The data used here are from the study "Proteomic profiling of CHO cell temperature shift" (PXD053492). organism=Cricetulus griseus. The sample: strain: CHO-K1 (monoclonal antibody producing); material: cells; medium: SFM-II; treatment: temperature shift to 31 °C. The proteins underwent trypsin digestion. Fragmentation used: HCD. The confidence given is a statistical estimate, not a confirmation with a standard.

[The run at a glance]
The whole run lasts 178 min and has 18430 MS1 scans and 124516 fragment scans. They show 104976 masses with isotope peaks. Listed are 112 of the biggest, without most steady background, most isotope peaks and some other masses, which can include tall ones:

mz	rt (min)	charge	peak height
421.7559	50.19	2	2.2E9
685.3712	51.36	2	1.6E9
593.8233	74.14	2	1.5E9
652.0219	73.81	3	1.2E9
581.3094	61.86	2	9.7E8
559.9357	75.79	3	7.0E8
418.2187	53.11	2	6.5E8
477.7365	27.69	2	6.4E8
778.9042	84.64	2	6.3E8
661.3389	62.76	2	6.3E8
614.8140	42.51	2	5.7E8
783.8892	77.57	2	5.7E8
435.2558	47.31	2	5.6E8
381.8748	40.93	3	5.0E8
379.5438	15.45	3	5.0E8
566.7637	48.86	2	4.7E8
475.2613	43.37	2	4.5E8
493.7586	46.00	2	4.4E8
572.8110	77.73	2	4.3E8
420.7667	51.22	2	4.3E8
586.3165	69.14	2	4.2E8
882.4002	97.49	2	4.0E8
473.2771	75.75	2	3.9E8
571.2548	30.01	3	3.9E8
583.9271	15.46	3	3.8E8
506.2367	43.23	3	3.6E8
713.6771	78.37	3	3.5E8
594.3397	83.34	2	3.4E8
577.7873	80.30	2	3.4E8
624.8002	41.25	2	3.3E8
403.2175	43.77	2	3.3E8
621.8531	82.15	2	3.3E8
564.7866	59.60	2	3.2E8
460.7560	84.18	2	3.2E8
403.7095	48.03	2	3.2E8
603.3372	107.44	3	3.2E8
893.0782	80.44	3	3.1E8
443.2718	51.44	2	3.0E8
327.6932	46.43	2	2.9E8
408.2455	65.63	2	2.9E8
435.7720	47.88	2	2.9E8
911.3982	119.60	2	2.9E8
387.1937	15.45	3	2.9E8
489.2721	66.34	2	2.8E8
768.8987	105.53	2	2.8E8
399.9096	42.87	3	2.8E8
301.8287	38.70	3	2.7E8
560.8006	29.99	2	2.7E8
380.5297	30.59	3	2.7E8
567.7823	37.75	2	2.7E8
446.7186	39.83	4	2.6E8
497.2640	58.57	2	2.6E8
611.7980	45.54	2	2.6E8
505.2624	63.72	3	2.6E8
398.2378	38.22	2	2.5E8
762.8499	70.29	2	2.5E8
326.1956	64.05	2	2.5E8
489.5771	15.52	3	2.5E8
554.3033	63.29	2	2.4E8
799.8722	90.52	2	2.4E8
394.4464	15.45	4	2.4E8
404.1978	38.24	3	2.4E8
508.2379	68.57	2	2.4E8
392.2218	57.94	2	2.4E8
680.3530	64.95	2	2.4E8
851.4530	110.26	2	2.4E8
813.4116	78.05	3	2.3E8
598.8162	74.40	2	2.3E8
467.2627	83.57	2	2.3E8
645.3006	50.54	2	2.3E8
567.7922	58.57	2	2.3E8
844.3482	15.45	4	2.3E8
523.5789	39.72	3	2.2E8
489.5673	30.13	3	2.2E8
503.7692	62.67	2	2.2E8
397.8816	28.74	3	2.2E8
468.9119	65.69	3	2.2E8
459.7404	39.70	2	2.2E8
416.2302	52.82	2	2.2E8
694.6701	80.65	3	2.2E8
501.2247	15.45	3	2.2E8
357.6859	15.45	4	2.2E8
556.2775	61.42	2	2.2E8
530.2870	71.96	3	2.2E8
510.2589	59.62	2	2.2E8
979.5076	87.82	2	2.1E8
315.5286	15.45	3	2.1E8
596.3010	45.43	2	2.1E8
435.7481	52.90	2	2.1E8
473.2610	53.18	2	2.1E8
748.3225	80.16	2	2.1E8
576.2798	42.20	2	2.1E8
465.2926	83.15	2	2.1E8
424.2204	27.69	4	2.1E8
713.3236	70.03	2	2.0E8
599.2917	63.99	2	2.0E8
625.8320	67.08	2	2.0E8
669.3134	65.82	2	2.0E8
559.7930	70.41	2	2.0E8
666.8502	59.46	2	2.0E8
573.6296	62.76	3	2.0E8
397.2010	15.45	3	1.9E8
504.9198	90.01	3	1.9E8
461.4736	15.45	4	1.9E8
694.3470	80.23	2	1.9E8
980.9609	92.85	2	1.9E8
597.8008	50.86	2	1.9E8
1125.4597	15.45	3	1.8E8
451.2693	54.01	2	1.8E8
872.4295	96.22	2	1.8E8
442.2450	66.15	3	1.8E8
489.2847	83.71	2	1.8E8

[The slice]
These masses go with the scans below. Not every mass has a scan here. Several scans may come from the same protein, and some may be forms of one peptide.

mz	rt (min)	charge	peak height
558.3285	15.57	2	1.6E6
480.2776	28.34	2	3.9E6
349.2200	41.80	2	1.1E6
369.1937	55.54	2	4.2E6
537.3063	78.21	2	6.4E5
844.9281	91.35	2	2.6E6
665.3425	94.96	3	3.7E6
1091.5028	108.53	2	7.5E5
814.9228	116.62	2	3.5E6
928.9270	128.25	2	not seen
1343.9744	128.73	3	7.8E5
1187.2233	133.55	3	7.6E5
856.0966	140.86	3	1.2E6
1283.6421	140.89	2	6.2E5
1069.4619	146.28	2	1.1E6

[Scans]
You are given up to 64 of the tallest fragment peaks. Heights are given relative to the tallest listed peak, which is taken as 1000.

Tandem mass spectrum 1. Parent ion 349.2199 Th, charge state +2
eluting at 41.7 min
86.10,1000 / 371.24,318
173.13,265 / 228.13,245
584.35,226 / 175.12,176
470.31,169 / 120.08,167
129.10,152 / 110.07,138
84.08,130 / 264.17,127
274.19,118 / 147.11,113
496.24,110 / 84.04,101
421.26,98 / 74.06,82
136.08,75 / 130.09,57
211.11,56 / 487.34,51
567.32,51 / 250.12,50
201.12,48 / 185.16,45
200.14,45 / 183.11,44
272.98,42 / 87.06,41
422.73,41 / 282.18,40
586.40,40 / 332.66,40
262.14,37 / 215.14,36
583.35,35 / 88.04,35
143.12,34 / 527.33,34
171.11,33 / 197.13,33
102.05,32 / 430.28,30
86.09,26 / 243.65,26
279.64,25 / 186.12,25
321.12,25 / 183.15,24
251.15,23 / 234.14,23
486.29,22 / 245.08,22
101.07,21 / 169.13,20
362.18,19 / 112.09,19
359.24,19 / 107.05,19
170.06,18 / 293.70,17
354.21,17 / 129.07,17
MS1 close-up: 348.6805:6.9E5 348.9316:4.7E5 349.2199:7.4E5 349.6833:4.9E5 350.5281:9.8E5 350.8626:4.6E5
Fragment assignments: 175.12 = y1; 359.24 = y3; 430.28 = y4; 527.33 = y5; 264.17 = y5 2+; 584.35 = y6; 171.11 = b2; 567.32 = y6-NH3; 143.12 = a2; 86.10 = imm(L/I); 112.09 = imm(R-NH3)
Proposed peptide: LGPAALR
Conf.: 95%
Source protein: ATPase family gene 2 protein homolog B (A0A8C2MWX3)

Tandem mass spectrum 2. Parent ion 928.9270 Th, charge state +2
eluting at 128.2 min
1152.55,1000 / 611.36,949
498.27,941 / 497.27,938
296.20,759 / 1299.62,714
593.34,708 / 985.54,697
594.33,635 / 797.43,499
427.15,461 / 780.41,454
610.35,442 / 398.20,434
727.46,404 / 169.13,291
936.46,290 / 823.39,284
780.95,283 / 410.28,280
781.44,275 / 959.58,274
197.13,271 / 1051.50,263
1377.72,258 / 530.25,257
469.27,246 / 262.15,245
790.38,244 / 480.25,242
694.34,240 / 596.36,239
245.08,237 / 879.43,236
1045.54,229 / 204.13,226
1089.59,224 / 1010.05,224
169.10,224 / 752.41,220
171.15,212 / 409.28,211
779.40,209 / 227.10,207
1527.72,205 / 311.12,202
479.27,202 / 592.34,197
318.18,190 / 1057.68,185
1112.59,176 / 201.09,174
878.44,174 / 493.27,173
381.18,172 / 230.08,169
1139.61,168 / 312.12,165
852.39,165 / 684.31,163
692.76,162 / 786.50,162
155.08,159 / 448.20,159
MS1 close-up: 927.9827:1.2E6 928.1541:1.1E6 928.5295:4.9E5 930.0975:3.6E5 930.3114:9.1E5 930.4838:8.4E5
Fragment assignments: 204.13 = y2; 479.27 = y4; 694.34 = y6; 823.39 = y7; 936.46 = y8; 1051.50 = y9; 1152.55 = y10; 1299.62 = y11; 1527.72 = y13; 201.09 = b2; 312.12 = b3-H2O; 427.15 = b4-H2O
Proposed peptide: EAEDLFTDLENTFQGK
Conf.: 99%
Source protein: Gamma-tubulin complex component 3 (Tubgcp3, G3HK64)

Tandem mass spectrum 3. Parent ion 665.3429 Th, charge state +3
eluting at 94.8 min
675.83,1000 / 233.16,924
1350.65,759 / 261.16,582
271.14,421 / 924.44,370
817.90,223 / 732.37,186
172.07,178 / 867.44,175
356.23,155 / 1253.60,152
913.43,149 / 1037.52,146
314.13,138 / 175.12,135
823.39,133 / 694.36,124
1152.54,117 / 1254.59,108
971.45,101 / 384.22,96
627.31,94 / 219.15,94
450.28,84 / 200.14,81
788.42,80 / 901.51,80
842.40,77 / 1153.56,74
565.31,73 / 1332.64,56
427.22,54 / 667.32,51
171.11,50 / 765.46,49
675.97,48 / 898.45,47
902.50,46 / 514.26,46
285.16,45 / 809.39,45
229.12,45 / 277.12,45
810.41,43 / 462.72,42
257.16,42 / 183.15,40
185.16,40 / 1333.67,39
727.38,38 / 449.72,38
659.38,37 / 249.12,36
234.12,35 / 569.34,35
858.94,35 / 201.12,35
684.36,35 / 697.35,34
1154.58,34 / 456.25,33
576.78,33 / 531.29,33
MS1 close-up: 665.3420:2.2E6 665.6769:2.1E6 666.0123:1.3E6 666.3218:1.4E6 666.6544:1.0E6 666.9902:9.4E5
Fragment assignments: 175.12 = y1; 450.28 = y3; 565.31 = y4; 694.36 = y5; 823.39 = y6; 924.44 = y7; 462.72 = y7 2+; 1037.52 = y8; 1152.54 = y9; 576.78 = y9 2+; 1253.60 = y10; 627.31 = y10 2+; 1350.65 = y11; 675.83 = y11 2+; 732.37 = y12 2+; 817.90 = y14 2+; 867.44 = y15 2+; 261.16 = b2; 531.29 = b5; 1332.64 = y11-H2O; 667.32 = y11-NH3 2+; 809.39 = y14-NH3 2+; 858.94 = y15-NH3 2+; 514.26 = b5-NH3; 233.16 = a2; 172.07 = GN internal; 201.12 = DI-CO internal; 229.12 = DI internal; 271.14 = VGN internal; 285.16 = GNL internal; 314.13 = PTD internal; 384.22 = VGNL internal; 427.22 = LPTD internal
Proposed peptide: LFVGNLPTDITEEDFKR
Conf.: 99%
Source protein: Paraspeckle component 1 (Pspc1, G3HDG6)

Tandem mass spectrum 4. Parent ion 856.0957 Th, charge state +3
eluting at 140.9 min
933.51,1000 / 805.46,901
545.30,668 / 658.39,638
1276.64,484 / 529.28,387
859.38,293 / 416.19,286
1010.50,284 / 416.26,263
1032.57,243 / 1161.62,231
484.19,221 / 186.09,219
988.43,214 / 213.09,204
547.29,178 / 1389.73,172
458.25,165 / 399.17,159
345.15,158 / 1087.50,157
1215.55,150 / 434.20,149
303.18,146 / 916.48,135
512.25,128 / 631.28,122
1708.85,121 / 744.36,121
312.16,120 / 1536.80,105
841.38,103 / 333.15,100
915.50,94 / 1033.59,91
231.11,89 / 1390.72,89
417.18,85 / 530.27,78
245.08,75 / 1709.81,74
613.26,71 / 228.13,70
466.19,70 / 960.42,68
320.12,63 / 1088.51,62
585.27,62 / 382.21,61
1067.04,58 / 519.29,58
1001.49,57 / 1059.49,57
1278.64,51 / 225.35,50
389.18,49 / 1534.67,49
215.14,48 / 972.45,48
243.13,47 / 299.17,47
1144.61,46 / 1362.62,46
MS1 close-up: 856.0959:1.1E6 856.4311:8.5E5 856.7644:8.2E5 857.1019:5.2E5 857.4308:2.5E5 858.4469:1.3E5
Fragment assignments: 303.18 = y2; 416.26 = y3; 545.30 = y4; 658.39 = y5; 805.46 = y6; 933.51 = y7; 1032.57 = y8; 1161.62 = y9; 1276.64 = y10; 1389.73 = y11; 1536.80 = y12; 1708.85 = y14; 1010.50 = y17 2+; 1067.04 = y18 2+; 186.09 = b2; 333.15 = b3; 434.20 = b4; 547.29 = b5; 915.50 = y7-H2O; 916.48 = y7-NH3; 458.25 = y7-H2O 2+; 1001.49 = y17-H2O 2+; 416.19 = b4-H2O; 529.28 = b5-H2O; 519.29 = a5; 213.09 = PD internal; 228.13 = VQ internal; 243.13 = IE internal; 245.08 = DE internal; 312.16 = PDV internal; 320.12 = GDF internal
Proposed peptide: ANFTLPDVGDFLDEVQFIELQR
Conf.: 99%
Source protein: Heterogeneous nuclear ribonucleoprotein U-like protein 1 isoform X2 (Hnrnpul1, A0A9J7K157)

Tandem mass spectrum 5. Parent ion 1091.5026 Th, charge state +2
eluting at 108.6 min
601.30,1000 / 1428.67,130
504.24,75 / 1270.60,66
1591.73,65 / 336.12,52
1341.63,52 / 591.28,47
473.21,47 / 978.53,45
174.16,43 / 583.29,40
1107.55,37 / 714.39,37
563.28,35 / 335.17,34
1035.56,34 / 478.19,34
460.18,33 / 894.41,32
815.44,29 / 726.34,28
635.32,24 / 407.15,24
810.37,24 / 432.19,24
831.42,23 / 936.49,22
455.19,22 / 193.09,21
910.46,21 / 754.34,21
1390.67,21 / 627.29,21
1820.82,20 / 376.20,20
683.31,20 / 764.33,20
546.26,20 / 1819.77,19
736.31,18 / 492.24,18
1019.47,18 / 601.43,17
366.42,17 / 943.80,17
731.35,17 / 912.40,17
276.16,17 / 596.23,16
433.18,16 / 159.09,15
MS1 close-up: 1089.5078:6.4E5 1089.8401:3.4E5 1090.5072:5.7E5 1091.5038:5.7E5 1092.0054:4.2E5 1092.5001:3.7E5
Fragment assignments: 276.16 = y2; 504.24 = y4; 601.30 = y5; 714.39 = y6; 815.44 = y7; 1107.55 = y9; 1270.60 = y10; 1341.63 = y11; 1428.67 = y12; 1591.73 = y13; 478.19 = b5; 591.28 = b6; 754.34 = b7; 912.40 = b9; 583.29 = y5-H2O; 627.29 = y10-NH3 2+; 460.18 = b5-H2O; 894.41 = b9-H2O; 563.28 = a6; 726.34 = a7; 336.12 = GYD internal; 455.19 = PPME internal
Proposed peptide: AAGYDLYSAYEYTIPPMEK
Conf.: 99%
Source protein: Deoxyuridine 5'-triphosphate nucleotidohydrolase (Dut, A0A3L7HGX8)

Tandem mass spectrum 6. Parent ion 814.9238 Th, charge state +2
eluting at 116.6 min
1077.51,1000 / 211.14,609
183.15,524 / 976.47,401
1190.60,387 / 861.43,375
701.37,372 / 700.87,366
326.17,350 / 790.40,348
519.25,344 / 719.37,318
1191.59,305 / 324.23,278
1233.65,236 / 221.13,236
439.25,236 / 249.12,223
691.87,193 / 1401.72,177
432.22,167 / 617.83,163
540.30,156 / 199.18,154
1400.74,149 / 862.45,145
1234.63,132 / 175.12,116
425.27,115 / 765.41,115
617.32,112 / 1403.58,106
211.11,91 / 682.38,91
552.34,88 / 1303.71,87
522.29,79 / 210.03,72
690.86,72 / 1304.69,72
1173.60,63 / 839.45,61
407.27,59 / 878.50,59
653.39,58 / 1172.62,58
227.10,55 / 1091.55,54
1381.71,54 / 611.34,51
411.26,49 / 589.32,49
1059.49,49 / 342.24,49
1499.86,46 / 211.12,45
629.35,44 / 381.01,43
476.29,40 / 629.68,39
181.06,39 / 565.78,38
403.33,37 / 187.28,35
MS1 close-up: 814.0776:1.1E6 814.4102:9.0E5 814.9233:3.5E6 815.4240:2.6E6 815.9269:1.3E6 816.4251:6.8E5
Fragment assignments: 175.12 = y1; 432.22 = y4; 519.25 = y5; 719.37 = y7; 790.40 = y8; 861.43 = y9; 976.47 = y10; 1077.51 = y11; 1190.60 = y12; 1400.74 = y14; 700.87 = y14 2+; 326.17 = b3; 439.25 = b4; 552.34 = b5; 653.39 = b6; 839.45 = b8; 1059.49 = y11-H2O; 691.87 = y14-H2O 2+; 211.11 = b2-H2O; 411.26 = a4; 183.15 = PL-CO internal; 211.14 = PL internal; 324.23 = PLL internal; 425.27 = PLLT internal; 540.30 = PLLTD internal; 611.34 = PLLTDA internal; 701.37 = y14 2+ 13C
Proposed peptide: (ac)-SVPLLTDAATVSGAER
Conf.: 99%
Source protein: palmitoyl-protein hydrolase (LOC100759021, A0A3L7I8J4)

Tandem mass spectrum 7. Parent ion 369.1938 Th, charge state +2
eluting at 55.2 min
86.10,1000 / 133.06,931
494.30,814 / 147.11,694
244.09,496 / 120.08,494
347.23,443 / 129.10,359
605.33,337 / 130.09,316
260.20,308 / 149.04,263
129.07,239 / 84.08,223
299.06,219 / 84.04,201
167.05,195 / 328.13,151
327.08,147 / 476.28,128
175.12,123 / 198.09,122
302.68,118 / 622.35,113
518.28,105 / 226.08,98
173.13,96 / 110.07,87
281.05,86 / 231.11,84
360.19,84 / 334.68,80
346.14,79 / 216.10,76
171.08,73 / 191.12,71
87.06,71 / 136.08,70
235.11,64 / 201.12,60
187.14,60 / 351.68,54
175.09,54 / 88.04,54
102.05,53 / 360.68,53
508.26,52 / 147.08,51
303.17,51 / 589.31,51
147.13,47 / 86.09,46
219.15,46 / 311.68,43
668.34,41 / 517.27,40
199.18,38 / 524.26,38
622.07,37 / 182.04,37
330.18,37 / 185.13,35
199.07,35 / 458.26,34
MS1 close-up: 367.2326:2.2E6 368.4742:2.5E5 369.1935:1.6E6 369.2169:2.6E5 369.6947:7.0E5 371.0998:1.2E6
Fragment assignments: no ion series assigned
Proposed peptide: unidentified

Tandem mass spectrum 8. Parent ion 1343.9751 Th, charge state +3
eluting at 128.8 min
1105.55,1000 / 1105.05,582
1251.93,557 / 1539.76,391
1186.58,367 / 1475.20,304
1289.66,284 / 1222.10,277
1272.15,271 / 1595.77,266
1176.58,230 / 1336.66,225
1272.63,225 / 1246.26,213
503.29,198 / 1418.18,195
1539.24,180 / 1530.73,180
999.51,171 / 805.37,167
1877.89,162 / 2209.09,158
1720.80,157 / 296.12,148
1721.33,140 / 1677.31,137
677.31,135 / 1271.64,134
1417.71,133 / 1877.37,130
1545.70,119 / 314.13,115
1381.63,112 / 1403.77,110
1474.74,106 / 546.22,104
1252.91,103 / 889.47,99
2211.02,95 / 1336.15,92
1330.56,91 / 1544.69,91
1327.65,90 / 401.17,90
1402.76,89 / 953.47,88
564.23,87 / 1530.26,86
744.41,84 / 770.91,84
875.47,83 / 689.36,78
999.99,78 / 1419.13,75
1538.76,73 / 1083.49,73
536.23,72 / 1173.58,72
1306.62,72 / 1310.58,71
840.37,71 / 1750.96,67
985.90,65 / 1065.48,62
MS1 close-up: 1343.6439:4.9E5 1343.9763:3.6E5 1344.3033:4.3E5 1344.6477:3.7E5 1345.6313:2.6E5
Fragment assignments: 503.29 = y4; 689.36 = y6; 889.47 = y8; 1176.58 = y11; 1289.66 = y12; 1402.76 = y13; 875.47 = y16 2+; 2209.09 = y20; 1105.05 = y20 2+; 1186.58 = y21 2+; 1222.10 = y22 2+; 1271.64 = y23 2+; 1336.15 = y24 2+; 1417.71 = y25 2+; 1475.20 = y26 2+; 1539.24 = y27 2+; 1595.77 = y28 2+; 1677.31 = y29 2+; 1720.80 = y30 2+; 1877.37 = y33 2+; 1251.93 = y33 3+; 677.31 = b6; 840.37 = b7; 953.47 = b8; 1877.89 = b33 2+; 1272.63 = y12-NH3; 1327.65 = y24-NH3 2+; 1530.73 = y27-NH3 2+; 1419.13 = b24-NH3 2+; 296.12 = PSE-H2O internal; 314.13 = PSE internal; 401.17 = PSES internal; 564.23 = PSESY internal; 1105.55 = y20 2+ 13C; 1272.15 = y23 2+ 13C; 1336.66 = y24 2+ 13C; 1403.77 = y13 13C
Proposed peptide: LYPSESYLQN(deam)YEVAYPDC(cam)SPIHLISEASLADLNTR
Conf.: 90%
Source protein: Mitochondrial amidoxime reducing component 2 (Mtarc2, A0A3L7HI52)

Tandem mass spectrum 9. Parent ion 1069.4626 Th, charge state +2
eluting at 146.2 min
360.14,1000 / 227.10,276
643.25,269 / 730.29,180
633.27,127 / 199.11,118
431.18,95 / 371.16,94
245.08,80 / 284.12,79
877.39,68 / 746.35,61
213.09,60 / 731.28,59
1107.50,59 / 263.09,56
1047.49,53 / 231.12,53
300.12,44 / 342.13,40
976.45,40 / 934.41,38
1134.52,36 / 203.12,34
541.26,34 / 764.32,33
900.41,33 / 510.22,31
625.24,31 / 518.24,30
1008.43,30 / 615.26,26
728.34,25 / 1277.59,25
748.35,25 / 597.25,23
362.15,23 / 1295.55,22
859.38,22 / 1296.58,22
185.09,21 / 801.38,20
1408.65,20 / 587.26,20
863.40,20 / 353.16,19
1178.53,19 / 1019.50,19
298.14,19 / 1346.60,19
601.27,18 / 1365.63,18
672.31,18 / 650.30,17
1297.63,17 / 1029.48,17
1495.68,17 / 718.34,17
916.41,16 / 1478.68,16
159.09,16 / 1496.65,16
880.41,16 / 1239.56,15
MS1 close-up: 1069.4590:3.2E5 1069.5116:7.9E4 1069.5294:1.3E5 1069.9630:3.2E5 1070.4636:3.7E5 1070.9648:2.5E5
Fragment assignments: 263.09 = y2; 360.14 = y3; 431.18 = y4; 643.25 = y6; 730.29 = y7; 231.12 = b2; 362.15 = b3; 1107.50 = b9; 1295.55 = b11; 1408.65 = b12; 1495.68 = b13; 245.08 = y2-H2O; 342.13 = y3-H2O; 625.24 = y6-H2O; 203.12 = a2; 185.09 = PS internal; 199.11 = PE-CO internal; 213.09 = PD internal; 227.10 = PE internal; 284.12 = PDA internal; 298.14 = APE internal; 300.12 = SPD internal; 371.16 = SPDA internal; 510.22 = PDAPE internal; 518.24 = PSWF internal; 633.27 = PSWFD internal; 746.35 = PSWFDL internal; 159.09 = imm(W)
Proposed peptide: MVMPSWFDLMGLSPDAPED
Conf.: 99%
Source protein: palmitoyl-protein hydrolase (LOC100759021, A0A3L7I8J4)

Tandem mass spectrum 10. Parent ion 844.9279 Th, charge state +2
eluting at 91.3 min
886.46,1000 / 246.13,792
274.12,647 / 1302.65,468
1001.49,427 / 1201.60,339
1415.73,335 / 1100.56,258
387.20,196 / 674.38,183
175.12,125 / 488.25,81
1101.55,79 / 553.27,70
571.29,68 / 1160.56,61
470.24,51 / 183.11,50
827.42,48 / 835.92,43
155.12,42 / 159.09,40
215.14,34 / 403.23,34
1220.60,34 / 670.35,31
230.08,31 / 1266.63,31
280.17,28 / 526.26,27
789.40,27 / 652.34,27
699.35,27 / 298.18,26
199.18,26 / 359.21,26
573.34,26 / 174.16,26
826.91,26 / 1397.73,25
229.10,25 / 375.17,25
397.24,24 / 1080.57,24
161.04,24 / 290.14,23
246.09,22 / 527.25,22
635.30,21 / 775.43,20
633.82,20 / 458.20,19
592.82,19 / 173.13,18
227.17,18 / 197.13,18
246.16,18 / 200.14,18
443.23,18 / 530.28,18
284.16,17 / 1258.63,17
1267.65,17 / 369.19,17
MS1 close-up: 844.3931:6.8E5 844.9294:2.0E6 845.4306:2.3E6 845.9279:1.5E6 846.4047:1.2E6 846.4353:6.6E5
Fragment assignments: 175.12 = y1; 290.14 = y2; 403.23 = y3; 573.34 = y5; 674.38 = y6; 789.40 = y7; 886.46 = y8; 1001.49 = y9; 1100.56 = y10; 1201.60 = y11; 1302.65 = y12; 1415.73 = y13; 274.12 = b2; 387.20 = b3; 488.25 = b4; 1397.73 = y13-H2O; 369.19 = b3-H2O; 470.24 = b4-H2O; 571.29 = b5-H2O; 670.35 = b6-H2O; 246.13 = a2; 359.21 = a3; 835.92 = prec-H2O 2+; 197.13 = LT-H2O internal; 199.18 = IL-CO internal; 215.14 = LT internal; 227.17 = IL internal
Proposed peptide: C(cam)ILTTVDPDTGIIDR
Conf.: 99%
Source protein: Mitochondrial amidoxime reducing component 2 (Mtarc2, A0A3L7HI52)

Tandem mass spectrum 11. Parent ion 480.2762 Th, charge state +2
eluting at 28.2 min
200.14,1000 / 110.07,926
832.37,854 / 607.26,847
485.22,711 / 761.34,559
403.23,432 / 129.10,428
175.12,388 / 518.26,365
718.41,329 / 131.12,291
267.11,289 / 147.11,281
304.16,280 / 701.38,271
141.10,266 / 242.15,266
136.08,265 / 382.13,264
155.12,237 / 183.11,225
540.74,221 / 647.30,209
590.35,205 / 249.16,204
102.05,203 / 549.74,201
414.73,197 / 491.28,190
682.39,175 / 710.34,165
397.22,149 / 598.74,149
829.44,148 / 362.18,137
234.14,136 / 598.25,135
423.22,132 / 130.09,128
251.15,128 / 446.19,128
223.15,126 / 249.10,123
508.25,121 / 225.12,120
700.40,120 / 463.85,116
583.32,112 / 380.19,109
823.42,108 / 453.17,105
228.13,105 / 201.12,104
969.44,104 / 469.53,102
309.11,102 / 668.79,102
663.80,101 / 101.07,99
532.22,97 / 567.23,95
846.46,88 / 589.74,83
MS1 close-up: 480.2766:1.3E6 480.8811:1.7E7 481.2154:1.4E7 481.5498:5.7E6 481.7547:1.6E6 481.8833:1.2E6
Fragment assignments: 147.11 = y1; 234.14 = y2; 491.28 = y5; 590.35 = y6; 718.41 = y7; 846.46 = y8; 242.15 = b2; 129.10 = y1-H2O; 130.09 = y1-NH3; 700.40 = y7-H2O; 701.38 = y7-NH3; 829.44 = y8-NH3; 414.73 = y8-H2O 2+; 225.12 = b2-NH3; 101.07 = imm(Q)
Proposed peptide: LQQVGTVSK
Conf.: 99%
Source protein: Mitochondrial amidoxime reducing component 2 (Mtarc2, A0A3L7HI52)
Probable second peptide in the scan: NIDEHANEDVER [z=3] - 175.12 = y1; 228.13 = b2; 304.16 = y2; 403.23 = y3; 518.26 = y4; 647.30 = y5; 761.34 = y6; 832.37 = y7; 969.44 = y8

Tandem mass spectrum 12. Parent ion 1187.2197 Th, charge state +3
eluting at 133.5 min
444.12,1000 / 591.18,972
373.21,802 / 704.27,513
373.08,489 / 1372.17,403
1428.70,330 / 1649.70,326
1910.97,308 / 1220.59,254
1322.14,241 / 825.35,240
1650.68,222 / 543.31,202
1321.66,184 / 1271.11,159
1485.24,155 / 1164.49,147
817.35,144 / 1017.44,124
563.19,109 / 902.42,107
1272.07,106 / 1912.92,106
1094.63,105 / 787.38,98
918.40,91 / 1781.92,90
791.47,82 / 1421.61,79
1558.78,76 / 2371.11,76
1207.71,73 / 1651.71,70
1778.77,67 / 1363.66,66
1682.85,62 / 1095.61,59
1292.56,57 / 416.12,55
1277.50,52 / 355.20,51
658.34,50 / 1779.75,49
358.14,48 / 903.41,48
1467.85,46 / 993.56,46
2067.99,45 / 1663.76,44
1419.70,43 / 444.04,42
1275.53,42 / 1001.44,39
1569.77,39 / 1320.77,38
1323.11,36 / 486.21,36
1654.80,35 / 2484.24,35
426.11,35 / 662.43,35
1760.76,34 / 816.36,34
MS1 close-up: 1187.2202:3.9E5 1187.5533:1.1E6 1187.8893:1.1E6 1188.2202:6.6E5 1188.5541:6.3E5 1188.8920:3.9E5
Fragment assignments: 373.21 = y3; 543.31 = y5; 658.34 = y6; 787.38 = y7; 902.42 = y8; 1017.44 = y9; 1164.49 = y10; 1292.56 = y11; 1421.61 = y12; 1649.70 = y14; 825.35 = y14 2+; 1220.59 = y21 2+; 1271.11 = y22 2+; 1372.17 = y24 2+; 1428.70 = y25 2+; 1485.24 = y26 2+; 1558.78 = y27 2+; 373.08 = b4; 444.12 = b5; 591.18 = b6; 704.27 = b7; 817.35 = b8; 918.40 = b9; 1569.77 = b15; 1682.85 = b16; 1781.92 = b17; 1910.97 = b18; 355.20 = y3-H2O; 1275.53 = y11-NH3; 816.36 = y14-H2O 2+; 1363.66 = y24-NH3 2+; 1419.70 = y25-H2O 2+; 426.11 = b5-H2O; 1001.44 = b10-H2O; 416.12 = a5; 563.19 = a6; 358.14 = EPM internal; 662.43 = PRPVIV internal
Proposed peptide: C(pyrocam)GDGAFLLTTTPRPVIVEPMEQFDDEDGLPEK
Conf.: 70%
Source protein: Paraspeckle component 1 (Pspc1, G3HDG6), if the peptide is right

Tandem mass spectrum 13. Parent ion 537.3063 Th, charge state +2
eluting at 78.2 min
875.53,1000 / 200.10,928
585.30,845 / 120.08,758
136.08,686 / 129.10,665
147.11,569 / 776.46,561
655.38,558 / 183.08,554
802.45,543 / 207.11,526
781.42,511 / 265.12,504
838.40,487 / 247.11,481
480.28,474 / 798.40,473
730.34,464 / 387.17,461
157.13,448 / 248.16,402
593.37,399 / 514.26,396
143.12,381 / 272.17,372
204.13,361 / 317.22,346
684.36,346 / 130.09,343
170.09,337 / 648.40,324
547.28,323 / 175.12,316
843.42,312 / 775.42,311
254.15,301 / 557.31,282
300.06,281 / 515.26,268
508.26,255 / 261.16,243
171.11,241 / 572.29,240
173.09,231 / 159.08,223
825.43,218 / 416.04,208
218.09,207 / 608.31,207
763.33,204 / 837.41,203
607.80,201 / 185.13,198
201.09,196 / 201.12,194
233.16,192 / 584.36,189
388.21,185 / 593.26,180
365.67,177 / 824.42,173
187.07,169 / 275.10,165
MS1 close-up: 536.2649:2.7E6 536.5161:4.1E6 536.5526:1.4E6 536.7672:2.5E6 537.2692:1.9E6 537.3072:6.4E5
Fragment assignments: 175.12 = y1; 272.17 = y2; 584.36 = y5; 655.38 = y6; 159.08 = b2; 802.45 = b8; 254.15 = b3-H2O; 120.08 = imm(F)
Proposed peptide: ASLFAQALPR
Conf.: 75%
Source protein: Gamma-tubulin complex component 3 (Tubgcp3, G3HK64), if the peptide is right

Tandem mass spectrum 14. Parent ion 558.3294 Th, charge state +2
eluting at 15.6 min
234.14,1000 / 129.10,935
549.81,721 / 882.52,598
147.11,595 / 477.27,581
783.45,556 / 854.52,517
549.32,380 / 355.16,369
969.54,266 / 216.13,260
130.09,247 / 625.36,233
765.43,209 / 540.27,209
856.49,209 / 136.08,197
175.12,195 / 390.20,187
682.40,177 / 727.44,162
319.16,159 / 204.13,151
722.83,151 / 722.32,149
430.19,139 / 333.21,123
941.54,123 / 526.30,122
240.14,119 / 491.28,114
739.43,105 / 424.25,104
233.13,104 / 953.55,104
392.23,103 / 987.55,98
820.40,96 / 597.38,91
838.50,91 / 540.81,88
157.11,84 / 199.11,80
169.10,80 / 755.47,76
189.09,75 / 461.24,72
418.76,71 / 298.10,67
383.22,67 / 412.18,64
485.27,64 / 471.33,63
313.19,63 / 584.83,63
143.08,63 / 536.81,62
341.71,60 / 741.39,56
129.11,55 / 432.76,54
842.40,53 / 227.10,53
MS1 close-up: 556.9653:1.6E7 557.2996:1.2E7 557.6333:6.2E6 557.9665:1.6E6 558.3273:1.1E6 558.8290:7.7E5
Compared with scan 11, this peptide measures about 156.11 Da heavier. The peaks in common include that scan's y1, y2 and y5.
Fragment assignments: 147.11 = y1; 234.14 = y2; 333.21 = y3; 491.28 = y5; 526.30 = b4; 313.19 = b5 2+; 682.40 = b6; 341.71 = b6 2+; 783.45 = b7; 392.23 = b7 2+; 882.52 = b8; 969.54 = b9; 485.27 = b9 2+; 129.10 = y1-H2O; 130.09 = y1-NH3; 216.13 = y2-H2O; 941.54 = y9-H2O; 765.43 = b7-H2O; 383.22 = b7-H2O 2+; 432.76 = b8-H2O 2+; 129.11 = a1; 854.52 = a8; 549.32 = prec-H2O 2+; 549.81 = prec-NH3 2+
Proposed peptide: RLQQVGTVSK
Conf.: 99%
Source protein: Mitochondrial amidoxime reducing component 2 (Mtarc2, A0A3L7HI52)

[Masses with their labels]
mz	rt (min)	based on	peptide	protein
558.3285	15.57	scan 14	RLQQVGTVSK	Mtarc2
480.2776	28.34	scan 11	LQQVGTVSK	Mtarc2
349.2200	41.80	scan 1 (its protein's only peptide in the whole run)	LGPAALR	ATPase family gene 2 protein homolog B (A0A8C2MWX3) (rests on one peptide)
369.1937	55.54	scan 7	unknown	-
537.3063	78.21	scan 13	ASLFAQALPR (uncertain)	Tubgcp3, if the peptide is right
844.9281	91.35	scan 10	C(cam)ILTTVDPDTGIIDR	Mtarc2
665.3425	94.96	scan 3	LFVGNLPTDITEEDFKR	Pspc1
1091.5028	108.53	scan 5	AAGYDLYSAYEYTIPPMEK	Dut
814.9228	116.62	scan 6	(ac)-SVPLLTDAATVSGAER	palmitoyl-protein hydrolase (A0A3L7I8J4)
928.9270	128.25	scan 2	EAEDLFTDLENTFQGK	Tubgcp3
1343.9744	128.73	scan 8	LYPSESYLQN(deam)YEVAYPDC(cam)SPIHLISEASLADLNTR	Mtarc2
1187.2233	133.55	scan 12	C(pyrocam)GDGAFLLTTTPRPVIVEPMEQFDDEDGLPEK (uncertain)	Pspc1, if the peptide is right
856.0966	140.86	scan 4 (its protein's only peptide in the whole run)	ANFTLPDVGDFLDEVQFIELQR	Hnrnpul1 (rests on one peptide)
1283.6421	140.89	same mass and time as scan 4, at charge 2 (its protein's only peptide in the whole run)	ANFTLPDVGDFLDEVQFIELQR	Hnrnpul1 (rests on one peptide)
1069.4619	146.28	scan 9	MVMPSWFDLMGLSPDAPED	palmitoyl-protein hydrolase (A0A3L7I8J4)

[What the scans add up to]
- Scans 6 and 9: 2 peptides of palmitoyl-protein hydrolase (LOC100759021, A0A3L7I8J4). These scans cover residues 7-22 and 70-88 of its 231 residues.
- Scans 8, 10, 11 and 14: 4 peptides of Mitochondrial amidoxime reducing component 2 (Mtarc2, A0A3L7HI52). These scans cover residues 50-59, 194-228 and 274-288 of its 338 residues.